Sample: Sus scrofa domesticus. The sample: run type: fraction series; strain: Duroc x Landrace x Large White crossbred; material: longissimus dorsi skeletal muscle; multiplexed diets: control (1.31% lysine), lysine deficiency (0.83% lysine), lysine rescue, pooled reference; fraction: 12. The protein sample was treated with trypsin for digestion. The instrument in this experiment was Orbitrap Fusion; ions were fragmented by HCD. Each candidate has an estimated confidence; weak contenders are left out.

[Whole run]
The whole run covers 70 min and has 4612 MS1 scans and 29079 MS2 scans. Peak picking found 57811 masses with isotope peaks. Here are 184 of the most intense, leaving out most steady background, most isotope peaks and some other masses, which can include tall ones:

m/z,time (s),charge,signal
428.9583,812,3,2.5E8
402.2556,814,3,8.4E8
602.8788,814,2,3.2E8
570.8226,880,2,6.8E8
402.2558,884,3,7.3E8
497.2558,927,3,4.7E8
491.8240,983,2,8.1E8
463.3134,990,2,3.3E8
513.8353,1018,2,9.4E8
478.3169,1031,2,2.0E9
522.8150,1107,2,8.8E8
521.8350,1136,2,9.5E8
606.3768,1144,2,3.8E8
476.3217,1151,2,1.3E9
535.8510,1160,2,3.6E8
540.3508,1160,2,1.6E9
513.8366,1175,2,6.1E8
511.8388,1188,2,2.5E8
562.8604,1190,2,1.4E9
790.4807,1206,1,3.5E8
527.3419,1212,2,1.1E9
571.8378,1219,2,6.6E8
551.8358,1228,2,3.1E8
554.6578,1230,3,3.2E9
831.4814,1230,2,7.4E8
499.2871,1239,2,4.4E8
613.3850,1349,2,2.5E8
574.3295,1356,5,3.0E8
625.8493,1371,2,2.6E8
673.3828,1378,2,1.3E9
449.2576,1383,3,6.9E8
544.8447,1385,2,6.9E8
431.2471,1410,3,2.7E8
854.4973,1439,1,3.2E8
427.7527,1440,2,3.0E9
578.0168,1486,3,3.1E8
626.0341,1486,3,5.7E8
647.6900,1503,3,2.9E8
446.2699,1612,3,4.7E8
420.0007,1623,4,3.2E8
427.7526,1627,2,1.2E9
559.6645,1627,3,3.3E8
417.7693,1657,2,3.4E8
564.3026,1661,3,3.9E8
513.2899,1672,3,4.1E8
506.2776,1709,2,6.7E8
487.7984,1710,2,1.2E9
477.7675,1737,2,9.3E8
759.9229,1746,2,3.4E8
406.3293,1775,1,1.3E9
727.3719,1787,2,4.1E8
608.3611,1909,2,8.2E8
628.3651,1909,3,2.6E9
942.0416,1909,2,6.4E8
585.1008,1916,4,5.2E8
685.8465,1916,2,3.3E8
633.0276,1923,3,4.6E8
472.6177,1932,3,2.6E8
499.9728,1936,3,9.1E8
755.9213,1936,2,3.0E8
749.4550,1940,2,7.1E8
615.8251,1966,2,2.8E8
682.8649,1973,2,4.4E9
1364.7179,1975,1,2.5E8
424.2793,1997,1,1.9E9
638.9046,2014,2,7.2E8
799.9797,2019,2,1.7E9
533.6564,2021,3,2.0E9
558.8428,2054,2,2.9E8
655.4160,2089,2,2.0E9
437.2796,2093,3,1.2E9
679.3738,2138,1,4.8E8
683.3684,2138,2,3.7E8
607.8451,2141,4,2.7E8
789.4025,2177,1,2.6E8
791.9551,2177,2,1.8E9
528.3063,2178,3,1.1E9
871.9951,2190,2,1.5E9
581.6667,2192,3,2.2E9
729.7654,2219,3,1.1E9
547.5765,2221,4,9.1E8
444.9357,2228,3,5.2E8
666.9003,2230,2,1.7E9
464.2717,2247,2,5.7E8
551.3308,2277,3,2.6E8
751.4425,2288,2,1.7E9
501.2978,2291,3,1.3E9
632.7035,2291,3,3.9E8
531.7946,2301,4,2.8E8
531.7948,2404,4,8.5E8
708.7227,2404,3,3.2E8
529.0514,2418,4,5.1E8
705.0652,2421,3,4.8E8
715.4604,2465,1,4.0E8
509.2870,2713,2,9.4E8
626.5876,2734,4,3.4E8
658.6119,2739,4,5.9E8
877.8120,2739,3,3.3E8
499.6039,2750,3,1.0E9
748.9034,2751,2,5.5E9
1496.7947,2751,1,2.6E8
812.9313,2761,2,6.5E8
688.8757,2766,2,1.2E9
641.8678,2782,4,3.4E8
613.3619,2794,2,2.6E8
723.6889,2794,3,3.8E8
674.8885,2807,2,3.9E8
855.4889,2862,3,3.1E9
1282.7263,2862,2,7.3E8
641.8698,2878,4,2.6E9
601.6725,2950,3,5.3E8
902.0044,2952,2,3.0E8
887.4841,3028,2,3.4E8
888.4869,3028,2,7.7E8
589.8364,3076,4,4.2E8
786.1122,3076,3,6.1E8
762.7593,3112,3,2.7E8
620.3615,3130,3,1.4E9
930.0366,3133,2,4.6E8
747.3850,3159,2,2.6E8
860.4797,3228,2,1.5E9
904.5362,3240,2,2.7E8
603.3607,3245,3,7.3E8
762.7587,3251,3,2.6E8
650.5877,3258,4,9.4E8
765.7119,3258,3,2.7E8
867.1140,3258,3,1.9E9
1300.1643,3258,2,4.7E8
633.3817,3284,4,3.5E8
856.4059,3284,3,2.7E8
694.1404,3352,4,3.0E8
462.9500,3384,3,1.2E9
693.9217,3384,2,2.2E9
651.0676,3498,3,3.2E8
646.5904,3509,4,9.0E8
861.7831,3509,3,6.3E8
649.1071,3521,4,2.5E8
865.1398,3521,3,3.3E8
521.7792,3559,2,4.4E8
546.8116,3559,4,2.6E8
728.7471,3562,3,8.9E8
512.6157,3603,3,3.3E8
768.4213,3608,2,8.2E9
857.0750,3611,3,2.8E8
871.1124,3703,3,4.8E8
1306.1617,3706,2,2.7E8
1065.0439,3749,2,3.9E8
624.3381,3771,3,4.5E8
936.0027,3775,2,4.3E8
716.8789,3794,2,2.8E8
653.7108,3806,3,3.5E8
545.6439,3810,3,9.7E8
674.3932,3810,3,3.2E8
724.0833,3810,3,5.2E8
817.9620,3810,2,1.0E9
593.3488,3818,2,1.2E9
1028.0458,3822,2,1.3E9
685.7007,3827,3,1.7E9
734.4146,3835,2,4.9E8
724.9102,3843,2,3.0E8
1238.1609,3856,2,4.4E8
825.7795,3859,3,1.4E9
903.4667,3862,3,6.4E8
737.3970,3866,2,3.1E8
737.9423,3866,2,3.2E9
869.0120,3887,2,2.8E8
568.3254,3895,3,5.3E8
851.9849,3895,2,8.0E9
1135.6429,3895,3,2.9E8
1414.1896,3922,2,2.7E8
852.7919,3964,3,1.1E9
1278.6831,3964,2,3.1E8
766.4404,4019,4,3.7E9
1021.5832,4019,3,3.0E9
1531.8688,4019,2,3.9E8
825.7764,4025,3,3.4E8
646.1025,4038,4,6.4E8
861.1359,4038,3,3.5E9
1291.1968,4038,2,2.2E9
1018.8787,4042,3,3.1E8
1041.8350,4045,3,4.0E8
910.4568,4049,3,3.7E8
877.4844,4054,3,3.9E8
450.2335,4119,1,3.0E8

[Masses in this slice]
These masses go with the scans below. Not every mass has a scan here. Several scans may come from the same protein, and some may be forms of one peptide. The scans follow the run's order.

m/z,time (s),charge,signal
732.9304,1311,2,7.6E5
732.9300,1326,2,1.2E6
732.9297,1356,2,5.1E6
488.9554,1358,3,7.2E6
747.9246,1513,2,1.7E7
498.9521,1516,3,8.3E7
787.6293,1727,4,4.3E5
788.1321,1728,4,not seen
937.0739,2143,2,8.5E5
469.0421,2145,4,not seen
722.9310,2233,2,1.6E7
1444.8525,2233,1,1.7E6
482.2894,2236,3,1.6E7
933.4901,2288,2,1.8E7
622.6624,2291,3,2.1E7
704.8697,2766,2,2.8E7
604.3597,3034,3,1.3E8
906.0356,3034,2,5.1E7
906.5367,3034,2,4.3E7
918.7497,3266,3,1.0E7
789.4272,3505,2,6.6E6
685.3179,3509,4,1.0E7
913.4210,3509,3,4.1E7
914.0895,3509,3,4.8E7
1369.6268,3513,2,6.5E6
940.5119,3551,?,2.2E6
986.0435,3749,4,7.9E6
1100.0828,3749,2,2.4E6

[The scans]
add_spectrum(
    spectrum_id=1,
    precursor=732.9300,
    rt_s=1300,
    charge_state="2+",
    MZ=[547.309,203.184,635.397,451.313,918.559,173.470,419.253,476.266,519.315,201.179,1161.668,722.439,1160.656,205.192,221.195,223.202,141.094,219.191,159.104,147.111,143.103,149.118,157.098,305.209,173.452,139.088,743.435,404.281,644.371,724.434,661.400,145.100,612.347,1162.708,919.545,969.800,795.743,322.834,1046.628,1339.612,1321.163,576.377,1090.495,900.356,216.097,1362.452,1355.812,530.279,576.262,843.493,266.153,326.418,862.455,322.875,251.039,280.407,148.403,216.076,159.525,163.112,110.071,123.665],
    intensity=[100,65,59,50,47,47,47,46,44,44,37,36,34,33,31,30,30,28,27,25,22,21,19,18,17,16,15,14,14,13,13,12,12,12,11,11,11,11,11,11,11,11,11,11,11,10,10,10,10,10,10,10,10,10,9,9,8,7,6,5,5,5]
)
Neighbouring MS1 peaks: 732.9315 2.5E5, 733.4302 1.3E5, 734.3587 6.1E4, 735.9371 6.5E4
Fragment annotation:
* 451.313 = y(1)+
* 635.397 = y(3)+
* 722.439 = y(4)+
* 918.559 = y(6)+
* 1046.628 = y(8)+
* 419.253 = b(1)+
* 547.309 = b(3)+
* 644.371 = b(4)+
* 743.435 = b(5)+
* 530.279 = b(3)-NH3+
* 519.315 = a(3)+
* 724.434 = p-NH3++
Sequence: [iTRAQ8plex]-NGAPVSPSK[iTRAQ8plex]
Est. probability: 98%
Source protein: Myomesin-1 (MYOM1, A0A480KXA1)

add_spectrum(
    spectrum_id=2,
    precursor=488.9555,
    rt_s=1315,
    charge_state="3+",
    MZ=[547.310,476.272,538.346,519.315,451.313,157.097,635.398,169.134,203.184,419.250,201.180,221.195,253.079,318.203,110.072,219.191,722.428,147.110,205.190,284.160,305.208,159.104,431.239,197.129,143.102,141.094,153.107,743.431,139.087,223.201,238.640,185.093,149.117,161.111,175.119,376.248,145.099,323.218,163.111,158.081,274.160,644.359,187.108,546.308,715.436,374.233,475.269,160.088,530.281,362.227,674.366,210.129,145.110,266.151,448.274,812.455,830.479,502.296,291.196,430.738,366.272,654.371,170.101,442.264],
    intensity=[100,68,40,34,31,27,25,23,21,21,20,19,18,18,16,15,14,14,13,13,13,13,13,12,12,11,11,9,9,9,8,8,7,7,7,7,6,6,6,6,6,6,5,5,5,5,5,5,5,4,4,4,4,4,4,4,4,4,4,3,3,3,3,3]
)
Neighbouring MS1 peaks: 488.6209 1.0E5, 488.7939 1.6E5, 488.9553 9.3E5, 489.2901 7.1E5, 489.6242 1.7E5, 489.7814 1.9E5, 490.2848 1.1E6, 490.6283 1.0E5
The same neutral mass as scan 1, at another charge and at about the same time. Recurring here: that scan's b(1)+, b(3)+, b(4)+, b(5)+, y(1)+, y(3)+ and y(4)+.
Fragment annotation:
* 451.313 = y(1)+
* 538.346 = y(2)+
* 635.398 = y(3)+
* 318.203 = y(3)++
* 722.428 = y(4)+
* 419.250 = b(1)+
* 476.272 = b(2)+
* 547.310 = b(3)+
* 644.359 = b(4)+
* 743.431 = b(5)+
* 530.281 = b(3)-NH3+
* 812.455 = b(6)-H2O+
* 448.274 = a(2)+
* 519.315 = a(3)+
* 715.436 = a(5)+
* 169.134 = internal PV-CO
* 187.108 = internal VS
* 197.129 = internal PV
* 284.160 = internal PVS
* 305.208 = intact tag
Sequence: [iTRAQ8plex]-NGAPVSPSK[iTRAQ8plex]
Est. probability: 99%
Source protein: Myomesin-1 (MYOM1, A0A480KXA1)

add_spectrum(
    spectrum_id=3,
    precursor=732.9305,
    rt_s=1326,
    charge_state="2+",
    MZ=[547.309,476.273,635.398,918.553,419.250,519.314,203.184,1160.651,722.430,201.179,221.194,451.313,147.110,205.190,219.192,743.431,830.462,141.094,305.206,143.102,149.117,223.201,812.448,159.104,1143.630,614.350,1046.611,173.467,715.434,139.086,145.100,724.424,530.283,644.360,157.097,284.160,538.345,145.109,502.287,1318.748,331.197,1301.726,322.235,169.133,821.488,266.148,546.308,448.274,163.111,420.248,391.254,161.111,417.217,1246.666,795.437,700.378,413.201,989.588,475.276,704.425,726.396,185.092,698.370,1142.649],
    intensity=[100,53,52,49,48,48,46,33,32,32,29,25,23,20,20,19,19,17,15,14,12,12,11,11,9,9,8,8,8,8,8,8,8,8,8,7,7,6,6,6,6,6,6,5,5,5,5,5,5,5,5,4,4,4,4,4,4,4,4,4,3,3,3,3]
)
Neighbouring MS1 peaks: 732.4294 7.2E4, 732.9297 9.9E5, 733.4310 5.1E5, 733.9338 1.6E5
The same precursor as scan 1 and at about the same time. Shared peaks include that scan's b(3)+, b(4)+, b(5)+, y(1)+, y(3)+, y(4)+, y(6)+ and y(8)+.
Fragment annotation:
* 451.313 = y(1)+
* 538.345 = y(2)+
* 635.398 = y(3)+
* 722.430 = y(4)+
* 821.488 = y(5)+
* 918.553 = y(6)+
* 989.588 = y(7)+
* 1046.611 = y(8)+
* 419.250 = b(1)+
* 476.273 = b(2)+
* 547.309 = b(3)+
* 644.360 = b(4)+
* 743.431 = b(5)+
* 830.462 = b(6)+
* 704.425 = y(4)-H2O+
* 530.283 = b(3)-NH3+
* 726.396 = b(5)-NH3+
* 812.448 = b(6)-H2O+
* 391.254 = a(1)+
* 448.274 = a(2)+
* 519.314 = a(3)+
* 715.434 = a(5)+
* 724.424 = p-NH3++
* 157.097 = internal SP-CO
* 185.092 = internal SP
* 266.148 = internal PVS-H2O
* 284.160 = internal PVS
Sequence: [iTRAQ8plex]-NGAPVSPSK[iTRAQ8plex]
Est. probability: 99%
Source protein: Myomesin-1 (MYOM1, A0A480KXA1)

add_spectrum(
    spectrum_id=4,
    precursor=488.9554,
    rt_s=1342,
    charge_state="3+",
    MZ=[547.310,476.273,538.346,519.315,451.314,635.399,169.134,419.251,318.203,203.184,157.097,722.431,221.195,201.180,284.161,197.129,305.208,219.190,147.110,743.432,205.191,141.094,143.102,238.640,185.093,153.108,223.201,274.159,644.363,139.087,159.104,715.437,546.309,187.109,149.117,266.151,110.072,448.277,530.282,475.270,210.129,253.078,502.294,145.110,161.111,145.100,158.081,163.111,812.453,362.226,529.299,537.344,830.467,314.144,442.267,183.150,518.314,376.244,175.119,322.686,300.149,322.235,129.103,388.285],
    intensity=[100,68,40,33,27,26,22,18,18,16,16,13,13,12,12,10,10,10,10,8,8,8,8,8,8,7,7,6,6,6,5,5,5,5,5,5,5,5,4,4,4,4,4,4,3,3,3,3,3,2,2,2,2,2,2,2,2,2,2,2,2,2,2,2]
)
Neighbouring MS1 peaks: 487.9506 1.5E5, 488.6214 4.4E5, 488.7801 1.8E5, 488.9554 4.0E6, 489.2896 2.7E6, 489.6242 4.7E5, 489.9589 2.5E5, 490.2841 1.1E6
The same precursor as scan 2 and at about the same time. Recurring here: that scan's b(3)+, b(4)+, b(5)+, y(1)+, y(2)+, y(3)+, y(3)++ and y(4)+.
Fragment annotation:
* 451.314 = y(1)+
* 538.346 = y(2)+
* 635.399 = y(3)+
* 318.203 = y(3)++
* 722.431 = y(4)+
* 419.251 = b(1)+
* 476.273 = b(2)+
* 547.310 = b(3)+
* 644.363 = b(4)+
* 743.432 = b(5)+
* 830.467 = b(6)+
* 529.299 = b(3)-H2O+
* 530.282 = b(3)-NH3+
* 812.453 = b(6)-H2O+
* 448.277 = a(2)+
* 519.315 = a(3)+
* 715.437 = a(5)+
* 157.097 = internal SP-CO
* 169.134 = internal PV-CO
* 185.093 = internal SP
* 197.129 = internal PV
* 305.208 = intact tag
Sequence: [iTRAQ8plex]-NGAPVSPSK[iTRAQ8plex]
Est. probability: 99%
Source protein: Myomesin-1 (MYOM1, A0A480KXA1)

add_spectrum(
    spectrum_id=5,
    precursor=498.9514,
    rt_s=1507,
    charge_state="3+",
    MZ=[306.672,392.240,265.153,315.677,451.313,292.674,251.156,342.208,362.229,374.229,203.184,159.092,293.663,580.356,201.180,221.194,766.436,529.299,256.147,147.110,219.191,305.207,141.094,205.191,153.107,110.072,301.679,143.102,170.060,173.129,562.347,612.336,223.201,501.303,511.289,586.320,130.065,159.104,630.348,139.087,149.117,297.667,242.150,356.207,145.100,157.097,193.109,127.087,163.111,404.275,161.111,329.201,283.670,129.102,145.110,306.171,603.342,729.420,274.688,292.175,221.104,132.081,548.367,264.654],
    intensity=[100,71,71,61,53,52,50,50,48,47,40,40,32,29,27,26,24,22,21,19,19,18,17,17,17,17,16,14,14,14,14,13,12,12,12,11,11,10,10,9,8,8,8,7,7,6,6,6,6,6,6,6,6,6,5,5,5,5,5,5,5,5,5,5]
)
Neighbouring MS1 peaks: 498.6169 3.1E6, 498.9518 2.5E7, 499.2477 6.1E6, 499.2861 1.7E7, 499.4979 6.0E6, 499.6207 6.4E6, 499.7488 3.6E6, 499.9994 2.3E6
Fragment annotation:
* 451.313 = y(1)+
* 580.356 = y(2)+
* 766.436 = y(3)+
* 392.240 = b(1)+
* 529.299 = b(2)+
* 265.153 = b(2)++
* 630.348 = b(3)+
* 315.677 = b(3)++
* 729.420 = b(4)+
* 562.347 = y(2)-H2O+
* 511.289 = b(2)-H2O+
* 256.147 = b(2)-H2O++
* 612.336 = b(3)-H2O+
* 306.672 = b(3)-H2O++
* 356.207 = b(4)-H2O++
* 501.303 = a(2)+
* 110.072 = H immonium
* 159.092 = W immonium
Sequence: [iTRAQ8plex]-SHTVWEK[iTRAQ8plex]
Est. probability: 99%
Source protein: Myomesin-1 (MYOM1, A0A480KXA1)

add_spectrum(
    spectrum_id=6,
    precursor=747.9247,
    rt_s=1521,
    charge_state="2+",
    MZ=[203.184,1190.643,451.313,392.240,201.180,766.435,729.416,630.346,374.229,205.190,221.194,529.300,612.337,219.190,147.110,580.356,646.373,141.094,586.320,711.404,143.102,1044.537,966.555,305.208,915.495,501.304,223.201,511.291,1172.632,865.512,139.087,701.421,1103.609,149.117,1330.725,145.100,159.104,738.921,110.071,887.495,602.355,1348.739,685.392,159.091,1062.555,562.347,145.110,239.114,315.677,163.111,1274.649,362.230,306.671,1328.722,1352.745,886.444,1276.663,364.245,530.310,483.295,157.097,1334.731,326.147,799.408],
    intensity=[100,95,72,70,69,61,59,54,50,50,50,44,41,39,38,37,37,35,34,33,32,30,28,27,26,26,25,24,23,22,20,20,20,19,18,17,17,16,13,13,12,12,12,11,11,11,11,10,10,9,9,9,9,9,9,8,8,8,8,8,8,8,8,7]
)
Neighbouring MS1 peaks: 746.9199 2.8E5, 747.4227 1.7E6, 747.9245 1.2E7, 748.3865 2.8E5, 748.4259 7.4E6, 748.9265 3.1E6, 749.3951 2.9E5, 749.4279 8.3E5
The same neutral mass as scan 5, at another charge and at about the same time. Recurring here: scan 5's b(1)+, b(2)+, b(3)+, b(4)+, y(1)+, y(2)+ and y(3)+.
Fragment annotation:
* 451.313 = y(1)+
* 580.356 = y(2)+
* 766.435 = y(3)+
* 865.512 = y(4)+
* 966.555 = y(5)+
* 1103.609 = y(6)+
* 392.240 = b(1)+
* 529.300 = b(2)+
* 630.346 = b(3)+
* 729.416 = b(4)+
* 915.495 = b(5)+
* 1044.537 = b(6)+
* 562.347 = y(2)-H2O+
* 511.291 = b(2)-H2O+
* 612.337 = b(3)-H2O+
* 711.404 = b(4)-H2O+
* 364.245 = a(1)+
* 501.304 = a(2)+
* 602.355 = a(3)+
* 701.421 = a(4)+
* 887.495 = a(5)+
* 738.921 = p-H2O++
* 239.114 = internal HT
* 110.071 = H immonium
* 159.091 = W immonium
Sequence: [iTRAQ8plex]-SHTVWEK[iTRAQ8plex]
Est. probability: 99%
Source protein: Myomesin-1 (MYOM1, A0A480KXA1)

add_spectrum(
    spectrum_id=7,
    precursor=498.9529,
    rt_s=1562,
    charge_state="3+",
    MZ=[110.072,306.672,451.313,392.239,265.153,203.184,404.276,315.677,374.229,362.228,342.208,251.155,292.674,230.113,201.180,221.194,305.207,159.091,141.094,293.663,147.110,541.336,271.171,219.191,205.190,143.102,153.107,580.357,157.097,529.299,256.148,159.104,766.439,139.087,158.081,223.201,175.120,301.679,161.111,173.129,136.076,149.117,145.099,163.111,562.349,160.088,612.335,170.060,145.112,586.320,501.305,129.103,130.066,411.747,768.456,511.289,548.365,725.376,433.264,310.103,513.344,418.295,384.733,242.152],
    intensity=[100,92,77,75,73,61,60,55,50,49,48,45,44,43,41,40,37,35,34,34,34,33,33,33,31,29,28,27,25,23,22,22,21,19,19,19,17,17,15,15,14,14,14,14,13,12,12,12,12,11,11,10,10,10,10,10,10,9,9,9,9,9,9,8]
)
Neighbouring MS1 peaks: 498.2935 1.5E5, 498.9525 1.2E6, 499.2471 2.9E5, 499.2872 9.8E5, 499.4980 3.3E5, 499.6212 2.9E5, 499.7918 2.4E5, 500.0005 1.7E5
Same neutral mass as scan 6, in a different charge state. Shared peaks include that scan's b(1)+, b(2)+, y(1)+, y(2)+ and y(3)+.
Fragment annotation:
* 451.313 = y(1)+
* 580.357 = y(2)+
* 766.439 = y(3)+
* 392.239 = b(1)+
* 529.299 = b(2)+
* 265.153 = b(2)++
* 315.677 = b(3)++
* 562.349 = y(2)-H2O+
* 511.289 = b(2)-H2O+
* 256.148 = b(2)-H2O++
* 612.335 = b(3)-H2O+
* 306.672 = b(3)-H2O++
* 501.305 = a(2)+
* 110.072 = H immonium
* 159.091 = W immonium
Sequence: [iTRAQ8plex]-SHTVWEK[iTRAQ8plex]
Est. probability: 98%
Source protein: Myomesin-1 (MYOM1, A0A480KXA1)

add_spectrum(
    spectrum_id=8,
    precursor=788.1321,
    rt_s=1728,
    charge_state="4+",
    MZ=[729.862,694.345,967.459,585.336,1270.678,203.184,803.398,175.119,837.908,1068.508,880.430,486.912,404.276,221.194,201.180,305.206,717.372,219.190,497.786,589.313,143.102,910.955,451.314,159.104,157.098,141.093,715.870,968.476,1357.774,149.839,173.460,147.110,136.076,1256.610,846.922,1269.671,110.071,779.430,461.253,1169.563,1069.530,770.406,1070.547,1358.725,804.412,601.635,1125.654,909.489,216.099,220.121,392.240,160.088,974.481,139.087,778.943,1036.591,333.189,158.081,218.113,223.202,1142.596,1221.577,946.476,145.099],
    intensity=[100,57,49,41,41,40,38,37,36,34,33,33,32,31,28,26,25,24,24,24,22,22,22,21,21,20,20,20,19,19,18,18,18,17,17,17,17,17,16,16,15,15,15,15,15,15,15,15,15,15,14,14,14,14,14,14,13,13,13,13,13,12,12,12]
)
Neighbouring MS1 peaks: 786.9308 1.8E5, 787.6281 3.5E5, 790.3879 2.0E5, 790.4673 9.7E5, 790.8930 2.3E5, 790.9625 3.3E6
Fragment annotation:
* 175.119 = y(1)+
* 333.189 = y(3)+
* 461.253 = y(4)+
* 589.313 = y(5)+
* 717.372 = y(6)+
* 880.430 = y(7)+
* 967.459 = y(8)+
* 1068.508 = y(9)+
* 1169.563 = y(10)+
* 1256.610 = y(11)+
* 392.240 = b(1)+
* 694.345 = b(10)++
* 729.862 = b(11)++
* 486.912 = b(11)+++
* 803.398 = b(12)++
* 846.922 = b(13)++
* 910.955 = b(14)++
* 946.476 = b(15)++
* 837.908 = b(13)-H2O++
* 216.099 = internal SQ
* 110.071 = H immonium
* 136.076 = Y immonium
Sequence: [iTRAQ8plex]-SSAAHRQESEAFSQASTTSYQQQASR isolated at M+2
Est. probability: 99%
Source protein: Myomesin-1 (MYOM1, A0A480KXA1)

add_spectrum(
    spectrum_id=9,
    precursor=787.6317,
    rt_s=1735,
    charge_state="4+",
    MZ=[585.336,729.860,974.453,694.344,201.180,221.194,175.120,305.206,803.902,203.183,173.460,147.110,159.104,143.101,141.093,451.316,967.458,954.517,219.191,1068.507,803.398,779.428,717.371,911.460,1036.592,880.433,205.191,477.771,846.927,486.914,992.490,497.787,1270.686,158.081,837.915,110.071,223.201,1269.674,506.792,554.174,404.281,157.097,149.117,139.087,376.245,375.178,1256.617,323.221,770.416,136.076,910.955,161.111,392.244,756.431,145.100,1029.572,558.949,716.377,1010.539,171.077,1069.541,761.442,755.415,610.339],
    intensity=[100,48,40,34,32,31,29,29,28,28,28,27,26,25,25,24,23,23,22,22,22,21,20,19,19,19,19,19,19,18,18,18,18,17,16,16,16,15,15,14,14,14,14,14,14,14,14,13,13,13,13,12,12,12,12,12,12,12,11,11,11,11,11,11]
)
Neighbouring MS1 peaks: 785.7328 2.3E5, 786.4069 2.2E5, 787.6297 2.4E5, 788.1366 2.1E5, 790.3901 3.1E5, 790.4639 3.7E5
Fragment annotation:
* 175.120 = y(1)+
* 717.371 = y(6)+
* 880.433 = y(7)+
* 967.458 = y(8)+
* 1068.507 = y(9)+
* 392.244 = b(1)+
* 694.344 = b(10)++
* 729.860 = b(11)++
* 486.914 = b(11)+++
* 803.398 = b(12)++
* 846.927 = b(13)++
* 910.955 = b(14)++
* 837.915 = b(13)-H2O++
* 110.071 = H immonium
* 136.076 = Y immonium
* 803.902 = b(12)++ isotope
* 911.460 = b(14)++ isotope
Sequence: [iTRAQ8plex]-SSAAHRQESEAFSQASTTSYQQQASR
Est. probability: 90%
Source protein: Myomesin-1 (MYOM1, A0A480KXA1)

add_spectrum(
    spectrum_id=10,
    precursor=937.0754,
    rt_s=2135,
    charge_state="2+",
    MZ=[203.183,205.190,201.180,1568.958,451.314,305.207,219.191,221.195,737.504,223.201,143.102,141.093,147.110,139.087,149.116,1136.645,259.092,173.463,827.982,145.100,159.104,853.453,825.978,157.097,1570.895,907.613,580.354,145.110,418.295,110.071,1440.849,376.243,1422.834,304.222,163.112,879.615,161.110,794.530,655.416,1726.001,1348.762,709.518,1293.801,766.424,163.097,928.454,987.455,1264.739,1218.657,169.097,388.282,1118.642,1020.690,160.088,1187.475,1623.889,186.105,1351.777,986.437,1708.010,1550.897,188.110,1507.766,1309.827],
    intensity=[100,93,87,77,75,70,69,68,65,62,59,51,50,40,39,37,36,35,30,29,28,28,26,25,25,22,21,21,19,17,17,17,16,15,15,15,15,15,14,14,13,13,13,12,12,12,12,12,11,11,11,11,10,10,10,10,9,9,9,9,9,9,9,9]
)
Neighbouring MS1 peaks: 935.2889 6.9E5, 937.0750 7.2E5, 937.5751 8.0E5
Fragment annotation:
* 451.314 = y(1)+
* 580.354 = y(2)+
* 766.424 = y(4)+
* 853.453 = y(5)+
* 1136.645 = y(8)+
* 737.504 = b(1)+
* 794.530 = b(2)+
* 907.613 = b(3)+
* 1020.690 = b(4)+
* 1293.801 = b(7)+
* 1422.834 = b(8)+
* 1118.642 = y(8)-H2O+
* 709.518 = a(1)+
* 879.615 = a(3)+
Sequence: [iTRAQ8plex]-K[iTRAQ8plex]GLLSGEEK[iTRAQ8plex]
Est. probability: 99%
Source protein: Myomesin-1 (MYOM1, A0A480KXA1)

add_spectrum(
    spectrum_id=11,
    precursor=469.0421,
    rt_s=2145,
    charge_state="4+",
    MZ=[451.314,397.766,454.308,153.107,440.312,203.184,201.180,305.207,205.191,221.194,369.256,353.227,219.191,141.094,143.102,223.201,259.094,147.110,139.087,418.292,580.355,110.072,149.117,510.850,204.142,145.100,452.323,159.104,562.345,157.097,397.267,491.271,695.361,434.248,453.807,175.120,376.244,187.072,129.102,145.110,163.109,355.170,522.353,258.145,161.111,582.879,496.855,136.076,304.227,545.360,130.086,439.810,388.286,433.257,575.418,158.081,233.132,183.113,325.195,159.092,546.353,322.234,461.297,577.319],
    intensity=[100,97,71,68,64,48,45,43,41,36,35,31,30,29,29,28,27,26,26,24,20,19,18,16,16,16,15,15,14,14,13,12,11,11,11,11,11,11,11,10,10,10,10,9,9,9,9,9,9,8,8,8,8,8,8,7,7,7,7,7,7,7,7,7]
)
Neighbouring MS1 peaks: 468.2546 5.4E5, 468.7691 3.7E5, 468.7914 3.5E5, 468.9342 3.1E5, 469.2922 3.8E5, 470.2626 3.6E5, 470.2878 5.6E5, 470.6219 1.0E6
Fragment annotation:
* 451.314 = y(1)+
* 580.355 = y(2)+
* 369.256 = b(1)++
* 397.766 = b(2)++
* 454.308 = b(3)++
* 510.850 = b(4)++
* 582.879 = b(6)++
* 562.345 = y(2)-H2O+
* 545.360 = b(5)-H2O++
* 305.207 = intact tag
Sequence: [iTRAQ8plex]-K[iTRAQ8plex]GLLSGEEK[iTRAQ8plex]
Est. probability: 99%
Source protein: Myomesin-1 (MYOM1, A0A480KXA1)

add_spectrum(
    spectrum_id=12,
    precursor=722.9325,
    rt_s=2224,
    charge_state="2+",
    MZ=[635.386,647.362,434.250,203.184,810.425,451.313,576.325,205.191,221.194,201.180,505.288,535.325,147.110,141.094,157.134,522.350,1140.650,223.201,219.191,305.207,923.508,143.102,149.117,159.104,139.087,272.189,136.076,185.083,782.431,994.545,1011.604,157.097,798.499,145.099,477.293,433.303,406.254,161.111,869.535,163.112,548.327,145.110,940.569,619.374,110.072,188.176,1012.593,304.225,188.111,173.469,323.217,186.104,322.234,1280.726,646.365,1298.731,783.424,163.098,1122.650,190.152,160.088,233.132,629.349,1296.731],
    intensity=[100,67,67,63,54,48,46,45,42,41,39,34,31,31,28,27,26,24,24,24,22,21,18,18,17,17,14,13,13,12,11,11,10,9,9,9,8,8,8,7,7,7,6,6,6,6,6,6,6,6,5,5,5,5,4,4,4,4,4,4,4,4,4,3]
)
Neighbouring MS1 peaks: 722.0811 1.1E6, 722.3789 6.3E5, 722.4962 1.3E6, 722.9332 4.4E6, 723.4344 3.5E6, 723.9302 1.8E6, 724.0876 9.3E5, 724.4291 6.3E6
Fragment annotation:
* 451.313 = y(1)+
* 522.350 = y(2)+
* 798.499 = y(4)+
* 869.535 = y(5)+
* 940.569 = y(6)+
* 1011.604 = y(7)+
* 434.250 = b(1)+
* 505.288 = b(2)+
* 576.325 = b(3)+
* 647.362 = b(4)+
* 810.425 = b(5)+
* 923.508 = b(6)+
* 994.545 = b(7)+
* 433.303 = y(1)-H2O+
* 629.349 = b(4)-H2O+
* 406.254 = a(1)+
* 477.293 = a(2)+
* 548.327 = a(3)+
* 782.431 = a(5)+
* 136.076 = Y immonium
Sequence: [iTRAQ8plex]-EAAAYIAK[iTRAQ8plex]
Est. probability: 99%
Source protein: Myomesin-1 (MYOM1, A0A480KXA1)

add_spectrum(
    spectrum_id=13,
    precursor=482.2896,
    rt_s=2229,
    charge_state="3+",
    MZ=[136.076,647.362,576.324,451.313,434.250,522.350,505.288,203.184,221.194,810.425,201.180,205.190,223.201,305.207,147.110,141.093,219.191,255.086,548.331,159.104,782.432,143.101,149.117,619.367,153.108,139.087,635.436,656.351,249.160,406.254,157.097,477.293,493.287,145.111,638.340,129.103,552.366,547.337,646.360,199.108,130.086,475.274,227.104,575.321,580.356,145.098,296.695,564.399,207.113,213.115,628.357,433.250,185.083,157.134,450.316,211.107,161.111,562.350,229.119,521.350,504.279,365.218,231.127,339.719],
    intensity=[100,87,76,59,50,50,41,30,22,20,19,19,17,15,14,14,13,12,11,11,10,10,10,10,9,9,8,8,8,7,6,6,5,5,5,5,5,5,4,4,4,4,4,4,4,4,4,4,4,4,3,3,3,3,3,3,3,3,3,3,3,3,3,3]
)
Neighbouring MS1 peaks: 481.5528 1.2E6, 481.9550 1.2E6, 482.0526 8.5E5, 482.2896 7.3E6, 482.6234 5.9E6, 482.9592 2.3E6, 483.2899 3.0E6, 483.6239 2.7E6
The same neutral mass as scan 12, in a different charge state and at about the same time. Recurring here: scan 12's b(1)+, b(2)+, b(3)+, b(4)+, b(5)+, y(1)+ and y(2)+.
Fragment annotation:
* 451.313 = y(1)+
* 522.350 = y(2)+
* 635.436 = y(3)+
* 434.250 = b(1)+
* 505.288 = b(2)+
* 576.324 = b(3)+
* 647.362 = b(4)+
* 810.425 = b(5)+
* 406.254 = a(1)+
* 477.293 = a(2)+
* 548.331 = a(3)+
* 619.367 = a(4)+
* 782.432 = a(5)+
* 136.076 = Y immonium
* 305.207 = intact tag
Sequence: [iTRAQ8plex]-EAAAYIAK[iTRAQ8plex]
Est. probability: 99%
Source protein: Myomesin-1 (MYOM1, A0A480KXA1)

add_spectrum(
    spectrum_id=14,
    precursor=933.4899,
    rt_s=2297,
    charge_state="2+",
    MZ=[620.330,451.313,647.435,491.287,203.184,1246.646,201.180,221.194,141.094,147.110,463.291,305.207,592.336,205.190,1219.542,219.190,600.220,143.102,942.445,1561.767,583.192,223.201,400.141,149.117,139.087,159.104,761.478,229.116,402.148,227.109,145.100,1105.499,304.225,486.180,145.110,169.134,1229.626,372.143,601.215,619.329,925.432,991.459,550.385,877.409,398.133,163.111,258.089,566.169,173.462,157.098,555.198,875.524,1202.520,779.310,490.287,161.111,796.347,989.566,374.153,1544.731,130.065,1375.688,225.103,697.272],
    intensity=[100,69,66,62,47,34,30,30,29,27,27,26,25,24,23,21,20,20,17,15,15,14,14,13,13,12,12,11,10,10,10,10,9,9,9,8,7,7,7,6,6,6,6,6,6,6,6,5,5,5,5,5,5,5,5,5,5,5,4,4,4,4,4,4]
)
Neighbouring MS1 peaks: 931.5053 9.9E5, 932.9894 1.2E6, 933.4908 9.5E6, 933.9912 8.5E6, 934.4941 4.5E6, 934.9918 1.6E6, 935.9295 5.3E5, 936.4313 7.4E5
Fragment annotation:
* 451.313 = y(1)+
* 550.385 = y(2)+
* 647.435 = y(3)+
* 761.478 = y(4)+
* 875.524 = y(5)+
* 989.566 = y(6)+
* 1246.646 = y(8)+
* 1375.688 = y(9)+
* 491.287 = b(1)+
* 620.330 = b(2)+
* 877.409 = b(4)+
* 991.459 = b(5)+
* 1105.499 = b(6)+
* 1219.542 = b(7)+
* 1229.626 = y(8)-NH3+
* 1202.520 = b(7)-NH3+
* 463.291 = a(1)+
* 592.336 = a(2)+
* 258.089 = internal PC[Carbamidomethyl]
* 600.220 = internal PC[Carbamidomethyl]NNN
* 697.272 = internal PC[Carbamidomethyl]NNNP
Sequence: [iTRAQ8plex]-WEPC[Carbamidomethyl]NNNPVK[iTRAQ8plex]
Est. probability: 99%
Source protein: Myomesin-1 (MYOM1, A0A480KXA1)

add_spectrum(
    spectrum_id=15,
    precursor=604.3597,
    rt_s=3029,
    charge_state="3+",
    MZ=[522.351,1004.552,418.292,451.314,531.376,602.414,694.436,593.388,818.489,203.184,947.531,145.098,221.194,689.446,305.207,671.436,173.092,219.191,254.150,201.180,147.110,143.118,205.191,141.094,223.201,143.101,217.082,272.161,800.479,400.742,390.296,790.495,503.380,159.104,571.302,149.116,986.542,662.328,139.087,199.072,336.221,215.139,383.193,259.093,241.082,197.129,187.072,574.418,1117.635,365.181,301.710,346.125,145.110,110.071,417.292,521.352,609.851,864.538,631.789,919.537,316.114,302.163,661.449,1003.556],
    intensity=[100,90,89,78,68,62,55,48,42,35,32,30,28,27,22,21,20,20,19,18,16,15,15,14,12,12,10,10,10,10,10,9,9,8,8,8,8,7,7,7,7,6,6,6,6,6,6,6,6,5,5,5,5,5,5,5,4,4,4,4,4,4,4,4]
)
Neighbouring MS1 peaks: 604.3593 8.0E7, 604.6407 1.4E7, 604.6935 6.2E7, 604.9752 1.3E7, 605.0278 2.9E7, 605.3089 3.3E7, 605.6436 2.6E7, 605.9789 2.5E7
Fragment annotation:
* 451.314 = y(1)+
* 522.351 = y(2)+
* 593.388 = y(3)+
* 694.436 = y(4)+
* 864.538 = y(6)+
* 418.292 = b(1)+
* 531.376 = b(2)+
* 602.414 = b(3)+
* 689.446 = b(4)+
* 818.489 = b(5)+
* 947.531 = b(6)+
* 1004.552 = b(7)+
* 1117.635 = b(8)+
* 790.495 = y(5)-NH3+
* 671.436 = b(4)-H2O+
* 800.479 = b(5)-H2O+
* 986.542 = b(7)-H2O+
* 390.296 = a(1)+
* 503.380 = a(2)+
* 574.418 = a(3)+
* 661.449 = a(4)+
* 919.537 = a(6)+
* 145.098 = internal TA-CO
* 173.092 = internal TA
* 187.072 = internal EG
* 197.129 = internal IT-H2O
* 199.072 = internal SE-H2O
* 215.139 = internal IT
* 217.082 = internal SE
* 241.082 = internal EE-H2O
* 254.150 = internal LAS-H2O
* 259.093 = internal EE
* 272.161 = internal LAS
* 316.114 = internal EEG
* 346.125 = internal SEE
Sequence: [iTRAQ8plex]-LLASEEGITAAK[iTRAQ8plex]
Est. probability: 99%
Source protein: Myomesin-1 (MYOM1, A0A480KXA1)

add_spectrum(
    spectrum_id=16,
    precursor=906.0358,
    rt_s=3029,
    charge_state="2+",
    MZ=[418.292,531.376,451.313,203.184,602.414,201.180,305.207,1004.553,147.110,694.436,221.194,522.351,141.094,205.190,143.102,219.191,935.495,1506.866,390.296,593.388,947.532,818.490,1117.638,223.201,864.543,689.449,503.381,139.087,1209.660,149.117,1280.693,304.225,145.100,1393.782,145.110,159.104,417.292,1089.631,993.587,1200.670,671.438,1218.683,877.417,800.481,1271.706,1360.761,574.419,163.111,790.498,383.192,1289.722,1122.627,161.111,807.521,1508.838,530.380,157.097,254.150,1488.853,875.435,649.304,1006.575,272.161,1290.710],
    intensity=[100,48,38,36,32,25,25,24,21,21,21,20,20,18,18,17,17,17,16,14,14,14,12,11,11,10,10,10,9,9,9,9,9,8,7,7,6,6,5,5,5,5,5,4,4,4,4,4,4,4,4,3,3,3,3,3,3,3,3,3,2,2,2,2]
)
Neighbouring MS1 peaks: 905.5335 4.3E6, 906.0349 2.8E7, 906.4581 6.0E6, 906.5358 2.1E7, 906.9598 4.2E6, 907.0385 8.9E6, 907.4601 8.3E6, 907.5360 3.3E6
Same neutral mass as scan 15, at another charge and at about the same time. The peaks in common include scan 15's b(6)+, b(7)+, b(8)+, y(1)+, y(2)+, y(3)+, y(4)+ and y(6)+.
Fragment annotation:
* 451.313 = y(1)+
* 522.351 = y(2)+
* 593.388 = y(3)+
* 694.436 = y(4)+
* 807.521 = y(5)+
* 864.543 = y(6)+
* 993.587 = y(7)+
* 1122.627 = y(8)+
* 1209.660 = y(9)+
* 1280.693 = y(10)+
* 1393.782 = y(11)+
* 418.292 = b(1)+
* 531.376 = b(2)+
* 602.414 = b(3)+
* 689.449 = b(4)+
* 818.490 = b(5)+
* 947.532 = b(6)+
* 1004.553 = b(7)+
* 1117.638 = b(8)+
* 1218.683 = b(9)+
* 1289.722 = b(10)+
* 1360.761 = b(11)+
* 790.498 = y(5)-NH3+
* 671.438 = b(4)-H2O+
* 800.481 = b(5)-H2O+
* 1200.670 = b(9)-H2O+
* 1271.706 = b(10)-H2O+
* 390.296 = a(1)+
* 503.381 = a(2)+
* 574.419 = a(3)+
* 254.150 = internal LAS-H2O
* 272.161 = internal LAS
Sequence: [iTRAQ8plex]-LLASEEGITAAK[iTRAQ8plex]
Est. probability: 99%
Source protein: Myomesin-1 (MYOM1, A0A480KXA1)

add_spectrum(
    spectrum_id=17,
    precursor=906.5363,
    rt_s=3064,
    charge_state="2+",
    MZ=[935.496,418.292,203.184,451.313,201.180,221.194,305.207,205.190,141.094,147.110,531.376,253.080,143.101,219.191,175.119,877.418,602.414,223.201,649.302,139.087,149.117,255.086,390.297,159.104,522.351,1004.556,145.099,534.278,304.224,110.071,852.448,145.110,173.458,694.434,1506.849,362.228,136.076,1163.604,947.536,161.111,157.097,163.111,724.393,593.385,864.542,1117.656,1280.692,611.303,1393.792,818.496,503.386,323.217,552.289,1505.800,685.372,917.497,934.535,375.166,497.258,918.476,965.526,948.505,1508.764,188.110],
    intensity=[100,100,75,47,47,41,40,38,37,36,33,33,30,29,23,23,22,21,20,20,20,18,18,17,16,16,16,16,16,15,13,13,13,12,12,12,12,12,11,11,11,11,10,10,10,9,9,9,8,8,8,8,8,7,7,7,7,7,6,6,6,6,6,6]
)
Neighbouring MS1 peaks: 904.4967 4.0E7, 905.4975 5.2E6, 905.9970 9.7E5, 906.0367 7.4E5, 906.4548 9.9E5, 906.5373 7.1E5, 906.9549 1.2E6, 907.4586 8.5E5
Fragment annotation:
* 451.313 = y(1)+
* 522.351 = y(2)+
* 593.385 = y(3)+
* 694.434 = y(4)+
* 864.542 = y(6)+
* 1280.692 = y(10)+
* 1393.792 = y(11)+
* 418.292 = b(1)+
* 531.376 = b(2)+
* 602.414 = b(3)+
* 818.496 = b(5)+
* 947.536 = b(6)+
* 1004.556 = b(7)+
* 1117.656 = b(8)+
* 390.297 = a(1)+
* 503.386 = a(2)+
Sequence: [iTRAQ8plex]-LLASEEGITAAK[iTRAQ8plex] isolated at M+1
Est. probability: 99%
Source protein: Myomesin-1 (MYOM1, A0A480KXA1)

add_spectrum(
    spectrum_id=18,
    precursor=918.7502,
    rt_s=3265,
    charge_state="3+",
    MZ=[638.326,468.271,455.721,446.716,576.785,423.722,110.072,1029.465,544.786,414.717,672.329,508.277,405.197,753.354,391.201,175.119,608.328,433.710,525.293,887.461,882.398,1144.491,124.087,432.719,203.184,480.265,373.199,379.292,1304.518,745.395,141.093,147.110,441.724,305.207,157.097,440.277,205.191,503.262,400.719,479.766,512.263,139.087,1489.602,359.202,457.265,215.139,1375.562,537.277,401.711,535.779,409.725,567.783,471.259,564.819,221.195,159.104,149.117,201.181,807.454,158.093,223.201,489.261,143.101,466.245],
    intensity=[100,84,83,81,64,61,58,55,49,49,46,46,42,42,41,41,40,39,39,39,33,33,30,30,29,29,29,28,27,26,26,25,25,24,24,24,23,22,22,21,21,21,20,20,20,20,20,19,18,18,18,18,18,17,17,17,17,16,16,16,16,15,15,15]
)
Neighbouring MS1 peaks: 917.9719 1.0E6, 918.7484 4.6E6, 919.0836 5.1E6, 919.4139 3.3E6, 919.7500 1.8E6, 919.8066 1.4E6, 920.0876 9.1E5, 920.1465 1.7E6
Fragment annotation:
* 175.119 = y(1)+
* 466.245 = y(3)+
* 537.277 = y(4)+
* 638.326 = y(5)+
* 753.354 = y(6)+
* 882.398 = y(7)+
* 1029.465 = y(8)+
* 1144.491 = y(9)+
* 1304.518 = y(10)+
* 1375.562 = y(11)+
* 1489.602 = y(12)+
* 468.271 = b(1)+
* 525.293 = b(2)+
* 672.329 = b(3)+
* 405.197 = b(4)++
* 455.721 = b(5)++
* 512.263 = b(6)++
* 576.785 = b(7)++
* 158.093 = y(1)-NH3+
* 745.395 = b(4)-CH4SO+
* 446.716 = b(5)-H2O++
* 503.262 = b(6)-H2O++
* 567.783 = b(7)-H2O++
* 440.277 = a(1)+
* 215.139 = internal TL
* 457.265 = internal TLEI
* 110.072 = H immonium
Sequence: [iTRAQ8plex]-YGM[Oxidation]HTLEINAC[Carbamidomethyl]DFEDTAQYR
Est. probability: 99%
Source protein: Myomesin-1 (MYOM1, A0A480KXA1)

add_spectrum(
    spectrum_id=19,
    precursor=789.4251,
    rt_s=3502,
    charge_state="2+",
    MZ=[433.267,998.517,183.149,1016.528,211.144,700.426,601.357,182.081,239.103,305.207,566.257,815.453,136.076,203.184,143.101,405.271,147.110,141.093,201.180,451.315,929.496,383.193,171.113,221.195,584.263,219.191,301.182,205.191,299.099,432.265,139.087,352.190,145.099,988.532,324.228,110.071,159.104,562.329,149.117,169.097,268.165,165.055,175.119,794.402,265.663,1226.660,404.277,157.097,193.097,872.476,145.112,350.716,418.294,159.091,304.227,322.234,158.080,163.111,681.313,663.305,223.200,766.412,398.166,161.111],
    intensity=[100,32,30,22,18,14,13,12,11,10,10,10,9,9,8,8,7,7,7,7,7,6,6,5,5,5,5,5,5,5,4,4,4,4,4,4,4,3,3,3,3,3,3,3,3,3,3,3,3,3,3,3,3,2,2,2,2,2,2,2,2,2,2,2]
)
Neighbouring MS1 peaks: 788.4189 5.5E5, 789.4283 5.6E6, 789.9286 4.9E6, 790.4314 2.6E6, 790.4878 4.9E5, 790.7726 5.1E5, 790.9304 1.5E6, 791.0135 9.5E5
Fragment annotation:
* 182.081 = y(1)+
* 239.103 = y(2)+
* 352.190 = y(3)+
* 562.329 = y(5)+
* 433.267 = b(1)+
* 601.357 = b(3)+
* 700.426 = b(4)+
* 815.453 = b(5)+
* 872.476 = b(6)+
* 929.496 = b(7)+
* 1016.528 = b(8)+
* 1226.660 = b(10)+
* 998.517 = b(8)-H2O+
* 405.271 = a(1)+
* 988.532 = a(8)+
* 169.097 = internal PA
* 171.113 = internal AV
* 183.149 = internal PI-CO
* 211.144 = internal PI
* 268.165 = internal PAV
* 324.228 = internal PIL
* 383.193 = internal PAVD
* 136.076 = Y immonium
Sequence: [iTRAQ8plex]-QPAVDGGSPILGY
Est. probability: 99%
Source protein: Myomesin-1 (MYOM1, A0A480KXA1)

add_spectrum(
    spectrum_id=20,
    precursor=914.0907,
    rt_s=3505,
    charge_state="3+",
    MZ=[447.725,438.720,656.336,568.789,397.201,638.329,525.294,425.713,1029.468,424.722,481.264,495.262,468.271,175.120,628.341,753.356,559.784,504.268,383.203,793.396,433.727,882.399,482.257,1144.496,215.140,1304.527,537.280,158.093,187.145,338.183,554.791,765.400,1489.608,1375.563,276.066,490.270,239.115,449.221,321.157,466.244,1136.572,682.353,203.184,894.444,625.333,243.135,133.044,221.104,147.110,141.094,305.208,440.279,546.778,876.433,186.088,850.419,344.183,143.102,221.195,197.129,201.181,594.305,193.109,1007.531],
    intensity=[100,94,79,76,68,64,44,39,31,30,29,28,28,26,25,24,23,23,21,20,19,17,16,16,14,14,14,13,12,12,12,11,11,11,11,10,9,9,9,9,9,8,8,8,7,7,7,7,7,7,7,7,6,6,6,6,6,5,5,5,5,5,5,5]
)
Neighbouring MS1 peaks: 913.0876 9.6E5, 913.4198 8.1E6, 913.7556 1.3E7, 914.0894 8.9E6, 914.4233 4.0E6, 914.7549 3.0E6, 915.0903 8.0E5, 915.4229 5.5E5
Fragment annotation:
* 175.120 = y(1)+
* 338.183 = y(2)+
* 466.244 = y(3)+
* 537.280 = y(4)+
* 638.329 = y(5)+
* 753.356 = y(6)+
* 882.399 = y(7)+
* 1029.468 = y(8)+
* 1144.496 = y(9)+
* 1304.527 = y(10)+
* 1375.563 = y(11)+
* 1489.608 = y(12)+
* 468.271 = b(1)+
* 525.294 = b(2)+
* 656.336 = b(3)+
* 793.396 = b(4)+
* 397.201 = b(4)++
* 894.444 = b(5)+
* 447.725 = b(5)++
* 1007.531 = b(6)+
* 504.268 = b(6)++
* 1136.572 = b(7)+
* 568.789 = b(7)++
* 625.333 = b(8)++
* 682.353 = b(9)++
* 158.093 = y(1)-NH3+
* 321.157 = y(2)-NH3+
* 449.221 = y(3)-NH3+
* 876.433 = b(5)-H2O+
* 438.720 = b(5)-H2O++
* 495.262 = b(6)-H2O++
* 559.784 = b(7)-H2O++
* 440.279 = a(1)+
* 628.341 = a(3)+
* 765.400 = a(4)+
* 186.088 = internal NA
* 187.145 = internal TL-CO
* 197.129 = internal TL-H2O
* 215.140 = internal TL
* 221.104 = internal HT-H2O
* 239.115 = internal HT
* 243.135 = internal LE
* 276.066 = internal C[Carbamidomethyl]D
* 344.183 = internal TLE
* 133.044 = C(cam) immonium
Sequence: [iTRAQ8plex]-YGMHTLEINAC[Carbamidomethyl]DFEDTAQYR isolated at M+2
Est. probability: 99%
Source protein: Myomesin-1 (MYOM1, A0A480KXA1)

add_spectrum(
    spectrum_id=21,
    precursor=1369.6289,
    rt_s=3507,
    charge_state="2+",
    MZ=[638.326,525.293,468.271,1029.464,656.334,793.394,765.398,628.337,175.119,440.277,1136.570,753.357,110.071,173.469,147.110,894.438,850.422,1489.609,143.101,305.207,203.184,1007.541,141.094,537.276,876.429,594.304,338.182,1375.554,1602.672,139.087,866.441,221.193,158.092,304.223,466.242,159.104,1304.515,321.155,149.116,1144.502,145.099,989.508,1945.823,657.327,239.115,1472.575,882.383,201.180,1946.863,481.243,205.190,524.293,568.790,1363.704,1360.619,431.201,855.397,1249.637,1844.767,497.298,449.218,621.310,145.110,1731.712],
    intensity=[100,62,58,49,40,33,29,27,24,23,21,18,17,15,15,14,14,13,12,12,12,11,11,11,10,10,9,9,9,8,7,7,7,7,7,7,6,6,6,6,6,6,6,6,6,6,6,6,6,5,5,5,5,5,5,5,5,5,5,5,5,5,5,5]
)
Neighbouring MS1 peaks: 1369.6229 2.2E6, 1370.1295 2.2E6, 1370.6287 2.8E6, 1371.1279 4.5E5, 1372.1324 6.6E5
Relative to scan 18, the neutral mass is about 15.99 Da lighter. Shared peaks include that scan's y(5)+, y(6)+, y(7)+, y(8)+, y(9)+, y(10)+, y(11)+ and y(12)+. Moved by the same mass: scan 18's b(3)+ to 656.334.
Fragment annotation:
* 175.119 = y(1)+
* 338.182 = y(2)+
* 466.242 = y(3)+
* 537.276 = y(4)+
* 638.326 = y(5)+
* 753.357 = y(6)+
* 882.383 = y(7)+
* 1029.464 = y(8)+
* 1144.502 = y(9)+
* 1304.515 = y(10)+
* 1375.554 = y(11)+
* 1489.609 = y(12)+
* 1602.672 = y(13)+
* 1731.712 = y(14)+
* 1945.823 = y(16)+
* 468.271 = b(1)+
* 525.293 = b(2)+
* 656.334 = b(3)+
* 793.394 = b(4)+
* 894.438 = b(5)+
* 1007.541 = b(6)+
* 1136.570 = b(7)+
* 1249.637 = b(8)+
* 1363.704 = b(9)+
* 855.397 = b(12)++
* 158.092 = y(1)-NH3+
* 321.155 = y(2)-NH3+
* 449.218 = y(3)-NH3+
* 621.310 = y(5)-NH3+
* 1472.575 = y(12)-NH3+
* 876.429 = b(5)-H2O+
* 989.508 = b(6)-H2O+
* 440.277 = a(1)+
* 497.298 = a(2)+
* 628.337 = a(3)+
* 765.398 = a(4)+
* 866.441 = a(5)+
* 1360.619 = p-H2O++
* 239.115 = internal HT
* 110.071 = H immonium
Sequence: [iTRAQ8plex]-YGMHTLEINAC[Carbamidomethyl]DFEDTAQYR
Est. probability: 99%
Source protein: Myomesin-1 (MYOM1, A0A480KXA1)

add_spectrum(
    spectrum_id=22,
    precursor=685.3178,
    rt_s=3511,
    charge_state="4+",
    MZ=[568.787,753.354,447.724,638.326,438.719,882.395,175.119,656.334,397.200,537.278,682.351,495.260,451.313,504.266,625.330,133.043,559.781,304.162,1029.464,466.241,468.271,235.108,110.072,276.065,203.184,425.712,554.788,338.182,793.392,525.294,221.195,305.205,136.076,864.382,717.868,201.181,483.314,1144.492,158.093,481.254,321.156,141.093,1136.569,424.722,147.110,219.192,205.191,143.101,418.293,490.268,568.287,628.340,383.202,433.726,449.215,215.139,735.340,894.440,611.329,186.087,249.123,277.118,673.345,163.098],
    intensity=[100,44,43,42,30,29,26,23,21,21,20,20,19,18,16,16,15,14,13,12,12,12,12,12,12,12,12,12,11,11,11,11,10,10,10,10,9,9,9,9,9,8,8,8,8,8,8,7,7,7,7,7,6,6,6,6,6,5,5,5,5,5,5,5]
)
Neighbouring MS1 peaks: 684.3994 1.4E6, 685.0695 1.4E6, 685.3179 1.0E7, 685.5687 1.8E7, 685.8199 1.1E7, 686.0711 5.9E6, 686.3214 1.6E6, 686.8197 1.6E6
The same neutral mass as scan 21, at another charge and at about the same time. The peaks in common include that scan's y(2)+, y(3)+, y(4)+, y(5)+, y(6)+, y(7)+, y(8)+ and y(9)+.
Fragment annotation:
* 175.119 = y(1)+
* 338.182 = y(2)+
* 466.241 = y(3)+
* 537.278 = y(4)+
* 638.326 = y(5)+
* 753.354 = y(6)+
* 882.395 = y(7)+
* 1029.464 = y(8)+
* 1144.492 = y(9)+
* 468.271 = b(1)+
* 525.294 = b(2)+
* 656.334 = b(3)+
* 793.392 = b(4)+
* 397.200 = b(4)++
* 894.440 = b(5)+
* 447.724 = b(5)++
* 504.266 = b(6)++
* 1136.569 = b(7)+
* 568.787 = b(7)++
* 625.330 = b(8)++
* 682.351 = b(9)++
* 717.868 = b(10)++
* 158.093 = y(1)-NH3+
* 321.156 = y(2)-NH3+
* 449.215 = y(3)-NH3+
* 735.340 = y(6)-H2O+
* 864.382 = y(7)-H2O+
* 438.719 = b(5)-H2O++
* 495.260 = b(6)-H2O++
* 559.781 = b(7)-H2O++
* 673.345 = b(9)-H2O++
* 628.340 = a(3)+
* 186.087 = internal NA
* 215.139 = internal TL
* 249.123 = internal FE-CO
* 276.065 = internal C[Carbamidomethyl]D
* 277.118 = internal FE
* 110.072 = H immonium
* 133.043 = C(cam) immonium
* 136.076 = Y immonium
Sequence: [iTRAQ8plex]-YGMHTLEINAC[Carbamidomethyl]DFEDTAQYR
Est. probability: 99%
Source protein: Myomesin-1 (MYOM1, A0A480KXA1)

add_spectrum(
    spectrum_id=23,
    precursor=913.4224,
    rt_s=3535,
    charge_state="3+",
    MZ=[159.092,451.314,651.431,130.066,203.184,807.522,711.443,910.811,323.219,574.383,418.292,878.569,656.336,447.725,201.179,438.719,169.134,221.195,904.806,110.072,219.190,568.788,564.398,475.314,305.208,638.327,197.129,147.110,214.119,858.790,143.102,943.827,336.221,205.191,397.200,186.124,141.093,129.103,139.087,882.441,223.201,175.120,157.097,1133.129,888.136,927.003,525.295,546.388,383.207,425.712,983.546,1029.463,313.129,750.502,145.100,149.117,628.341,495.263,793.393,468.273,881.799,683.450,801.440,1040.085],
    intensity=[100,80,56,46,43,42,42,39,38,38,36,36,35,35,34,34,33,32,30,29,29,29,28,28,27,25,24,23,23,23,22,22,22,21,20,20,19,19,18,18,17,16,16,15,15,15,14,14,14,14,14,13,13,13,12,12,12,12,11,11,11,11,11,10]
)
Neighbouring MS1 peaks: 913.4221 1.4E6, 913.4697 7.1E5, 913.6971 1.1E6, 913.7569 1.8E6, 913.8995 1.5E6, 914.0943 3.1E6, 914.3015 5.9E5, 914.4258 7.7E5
Same neutral mass as scan 21, in a different charge state and at about the same time. The peaks in common include that scan's b(1)+, b(2)+, b(3)+, b(4)+, y(1)+, y(5)+ and y(8)+.
Fragment annotation:
* 175.120 = y(1)+
* 638.327 = y(5)+
* 1029.463 = y(8)+
* 468.273 = b(1)+
* 525.295 = b(2)+
* 656.336 = b(3)+
* 793.393 = b(4)+
* 397.200 = b(4)++
* 447.725 = b(5)++
* 568.788 = b(7)++
* 438.719 = b(5)-H2O++
* 495.263 = b(6)-H2O++
* 628.341 = a(3)+
* 110.072 = H immonium
Sequence: [iTRAQ8plex]-YGMHTLEINAC[Carbamidomethyl]DFEDTAQYR
Est. probability: 90%
Source protein: Myomesin-1 (MYOM1, A0A480KXA1)

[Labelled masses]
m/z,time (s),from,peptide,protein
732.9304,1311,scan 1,[iTRAQ8plex]-NGAPVSPSK[iTRAQ8plex],MYOM1
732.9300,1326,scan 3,[iTRAQ8plex]-NGAPVSPSK[iTRAQ8plex],MYOM1
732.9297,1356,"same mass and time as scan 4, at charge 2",[iTRAQ8plex]-NGAPVSPSK[iTRAQ8plex],MYOM1
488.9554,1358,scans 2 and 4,[iTRAQ8plex]-NGAPVSPSK[iTRAQ8plex],MYOM1
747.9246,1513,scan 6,[iTRAQ8plex]-SHTVWEK[iTRAQ8plex],MYOM1
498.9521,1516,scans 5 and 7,[iTRAQ8plex]-SHTVWEK[iTRAQ8plex],MYOM1
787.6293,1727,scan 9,[iTRAQ8plex]-SSAAHRQESEAFSQASTTSYQQQASR,MYOM1
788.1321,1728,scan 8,[iTRAQ8plex]-SSAAHRQESEAFSQASTTSYQQQASR isolated at M+2,MYOM1
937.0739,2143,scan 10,[iTRAQ8plex]-K[iTRAQ8plex]GLLSGEEK[iTRAQ8plex],MYOM1
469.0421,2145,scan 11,[iTRAQ8plex]-K[iTRAQ8plex]GLLSGEEK[iTRAQ8plex],MYOM1
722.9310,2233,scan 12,[iTRAQ8plex]-EAAAYIAK[iTRAQ8plex],MYOM1
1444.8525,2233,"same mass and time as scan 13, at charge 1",[iTRAQ8plex]-EAAAYIAK[iTRAQ8plex],MYOM1
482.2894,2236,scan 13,[iTRAQ8plex]-EAAAYIAK[iTRAQ8plex],MYOM1
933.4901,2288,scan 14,[iTRAQ8plex]-WEPC[Carbamidomethyl]NNNPVK[iTRAQ8plex],MYOM1
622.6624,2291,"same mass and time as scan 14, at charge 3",[iTRAQ8plex]-WEPC[Carbamidomethyl]NNNPVK[iTRAQ8plex],MYOM1
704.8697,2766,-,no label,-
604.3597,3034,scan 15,[iTRAQ8plex]-LLASEEGITAAK[iTRAQ8plex],MYOM1
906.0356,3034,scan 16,[iTRAQ8plex]-LLASEEGITAAK[iTRAQ8plex],MYOM1
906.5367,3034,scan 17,[iTRAQ8plex]-LLASEEGITAAK[iTRAQ8plex] isolated at M+1,MYOM1
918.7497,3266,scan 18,[iTRAQ8plex]-YGM[Oxidation]HTLEINAC[Carbamidomethyl]DFEDTAQYR,MYOM1
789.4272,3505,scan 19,[iTRAQ8plex]-QPAVDGGSPILGY,MYOM1
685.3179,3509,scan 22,[iTRAQ8plex]-YGMHTLEINAC[Carbamidomethyl]DFEDTAQYR,MYOM1
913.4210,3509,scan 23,[iTRAQ8plex]-YGMHTLEINAC[Carbamidomethyl]DFEDTAQYR,MYOM1
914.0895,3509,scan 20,[iTRAQ8plex]-YGMHTLEINAC[Carbamidomethyl]DFEDTAQYR isolated at M+2,MYOM1
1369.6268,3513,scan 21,[iTRAQ8plex]-YGMHTLEINAC[Carbamidomethyl]DFEDTAQYR,MYOM1
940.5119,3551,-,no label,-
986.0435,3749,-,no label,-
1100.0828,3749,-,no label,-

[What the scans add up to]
- Scans 1, 2, 3, 4, 5, 6, 7, 8, 9, 10, 11, 12, 13, 14, 15, 16, 17, 18, 19, 20, 21, 22 and 23: 9 peptides of Myomesin-1 (MYOM1, A0A480KXA1). These scans cover residues 51-76, 125-133, 165-172, 175-186, 253-259, 300-319, 414-422, 500-512 and 751-760 of its 1656 residues.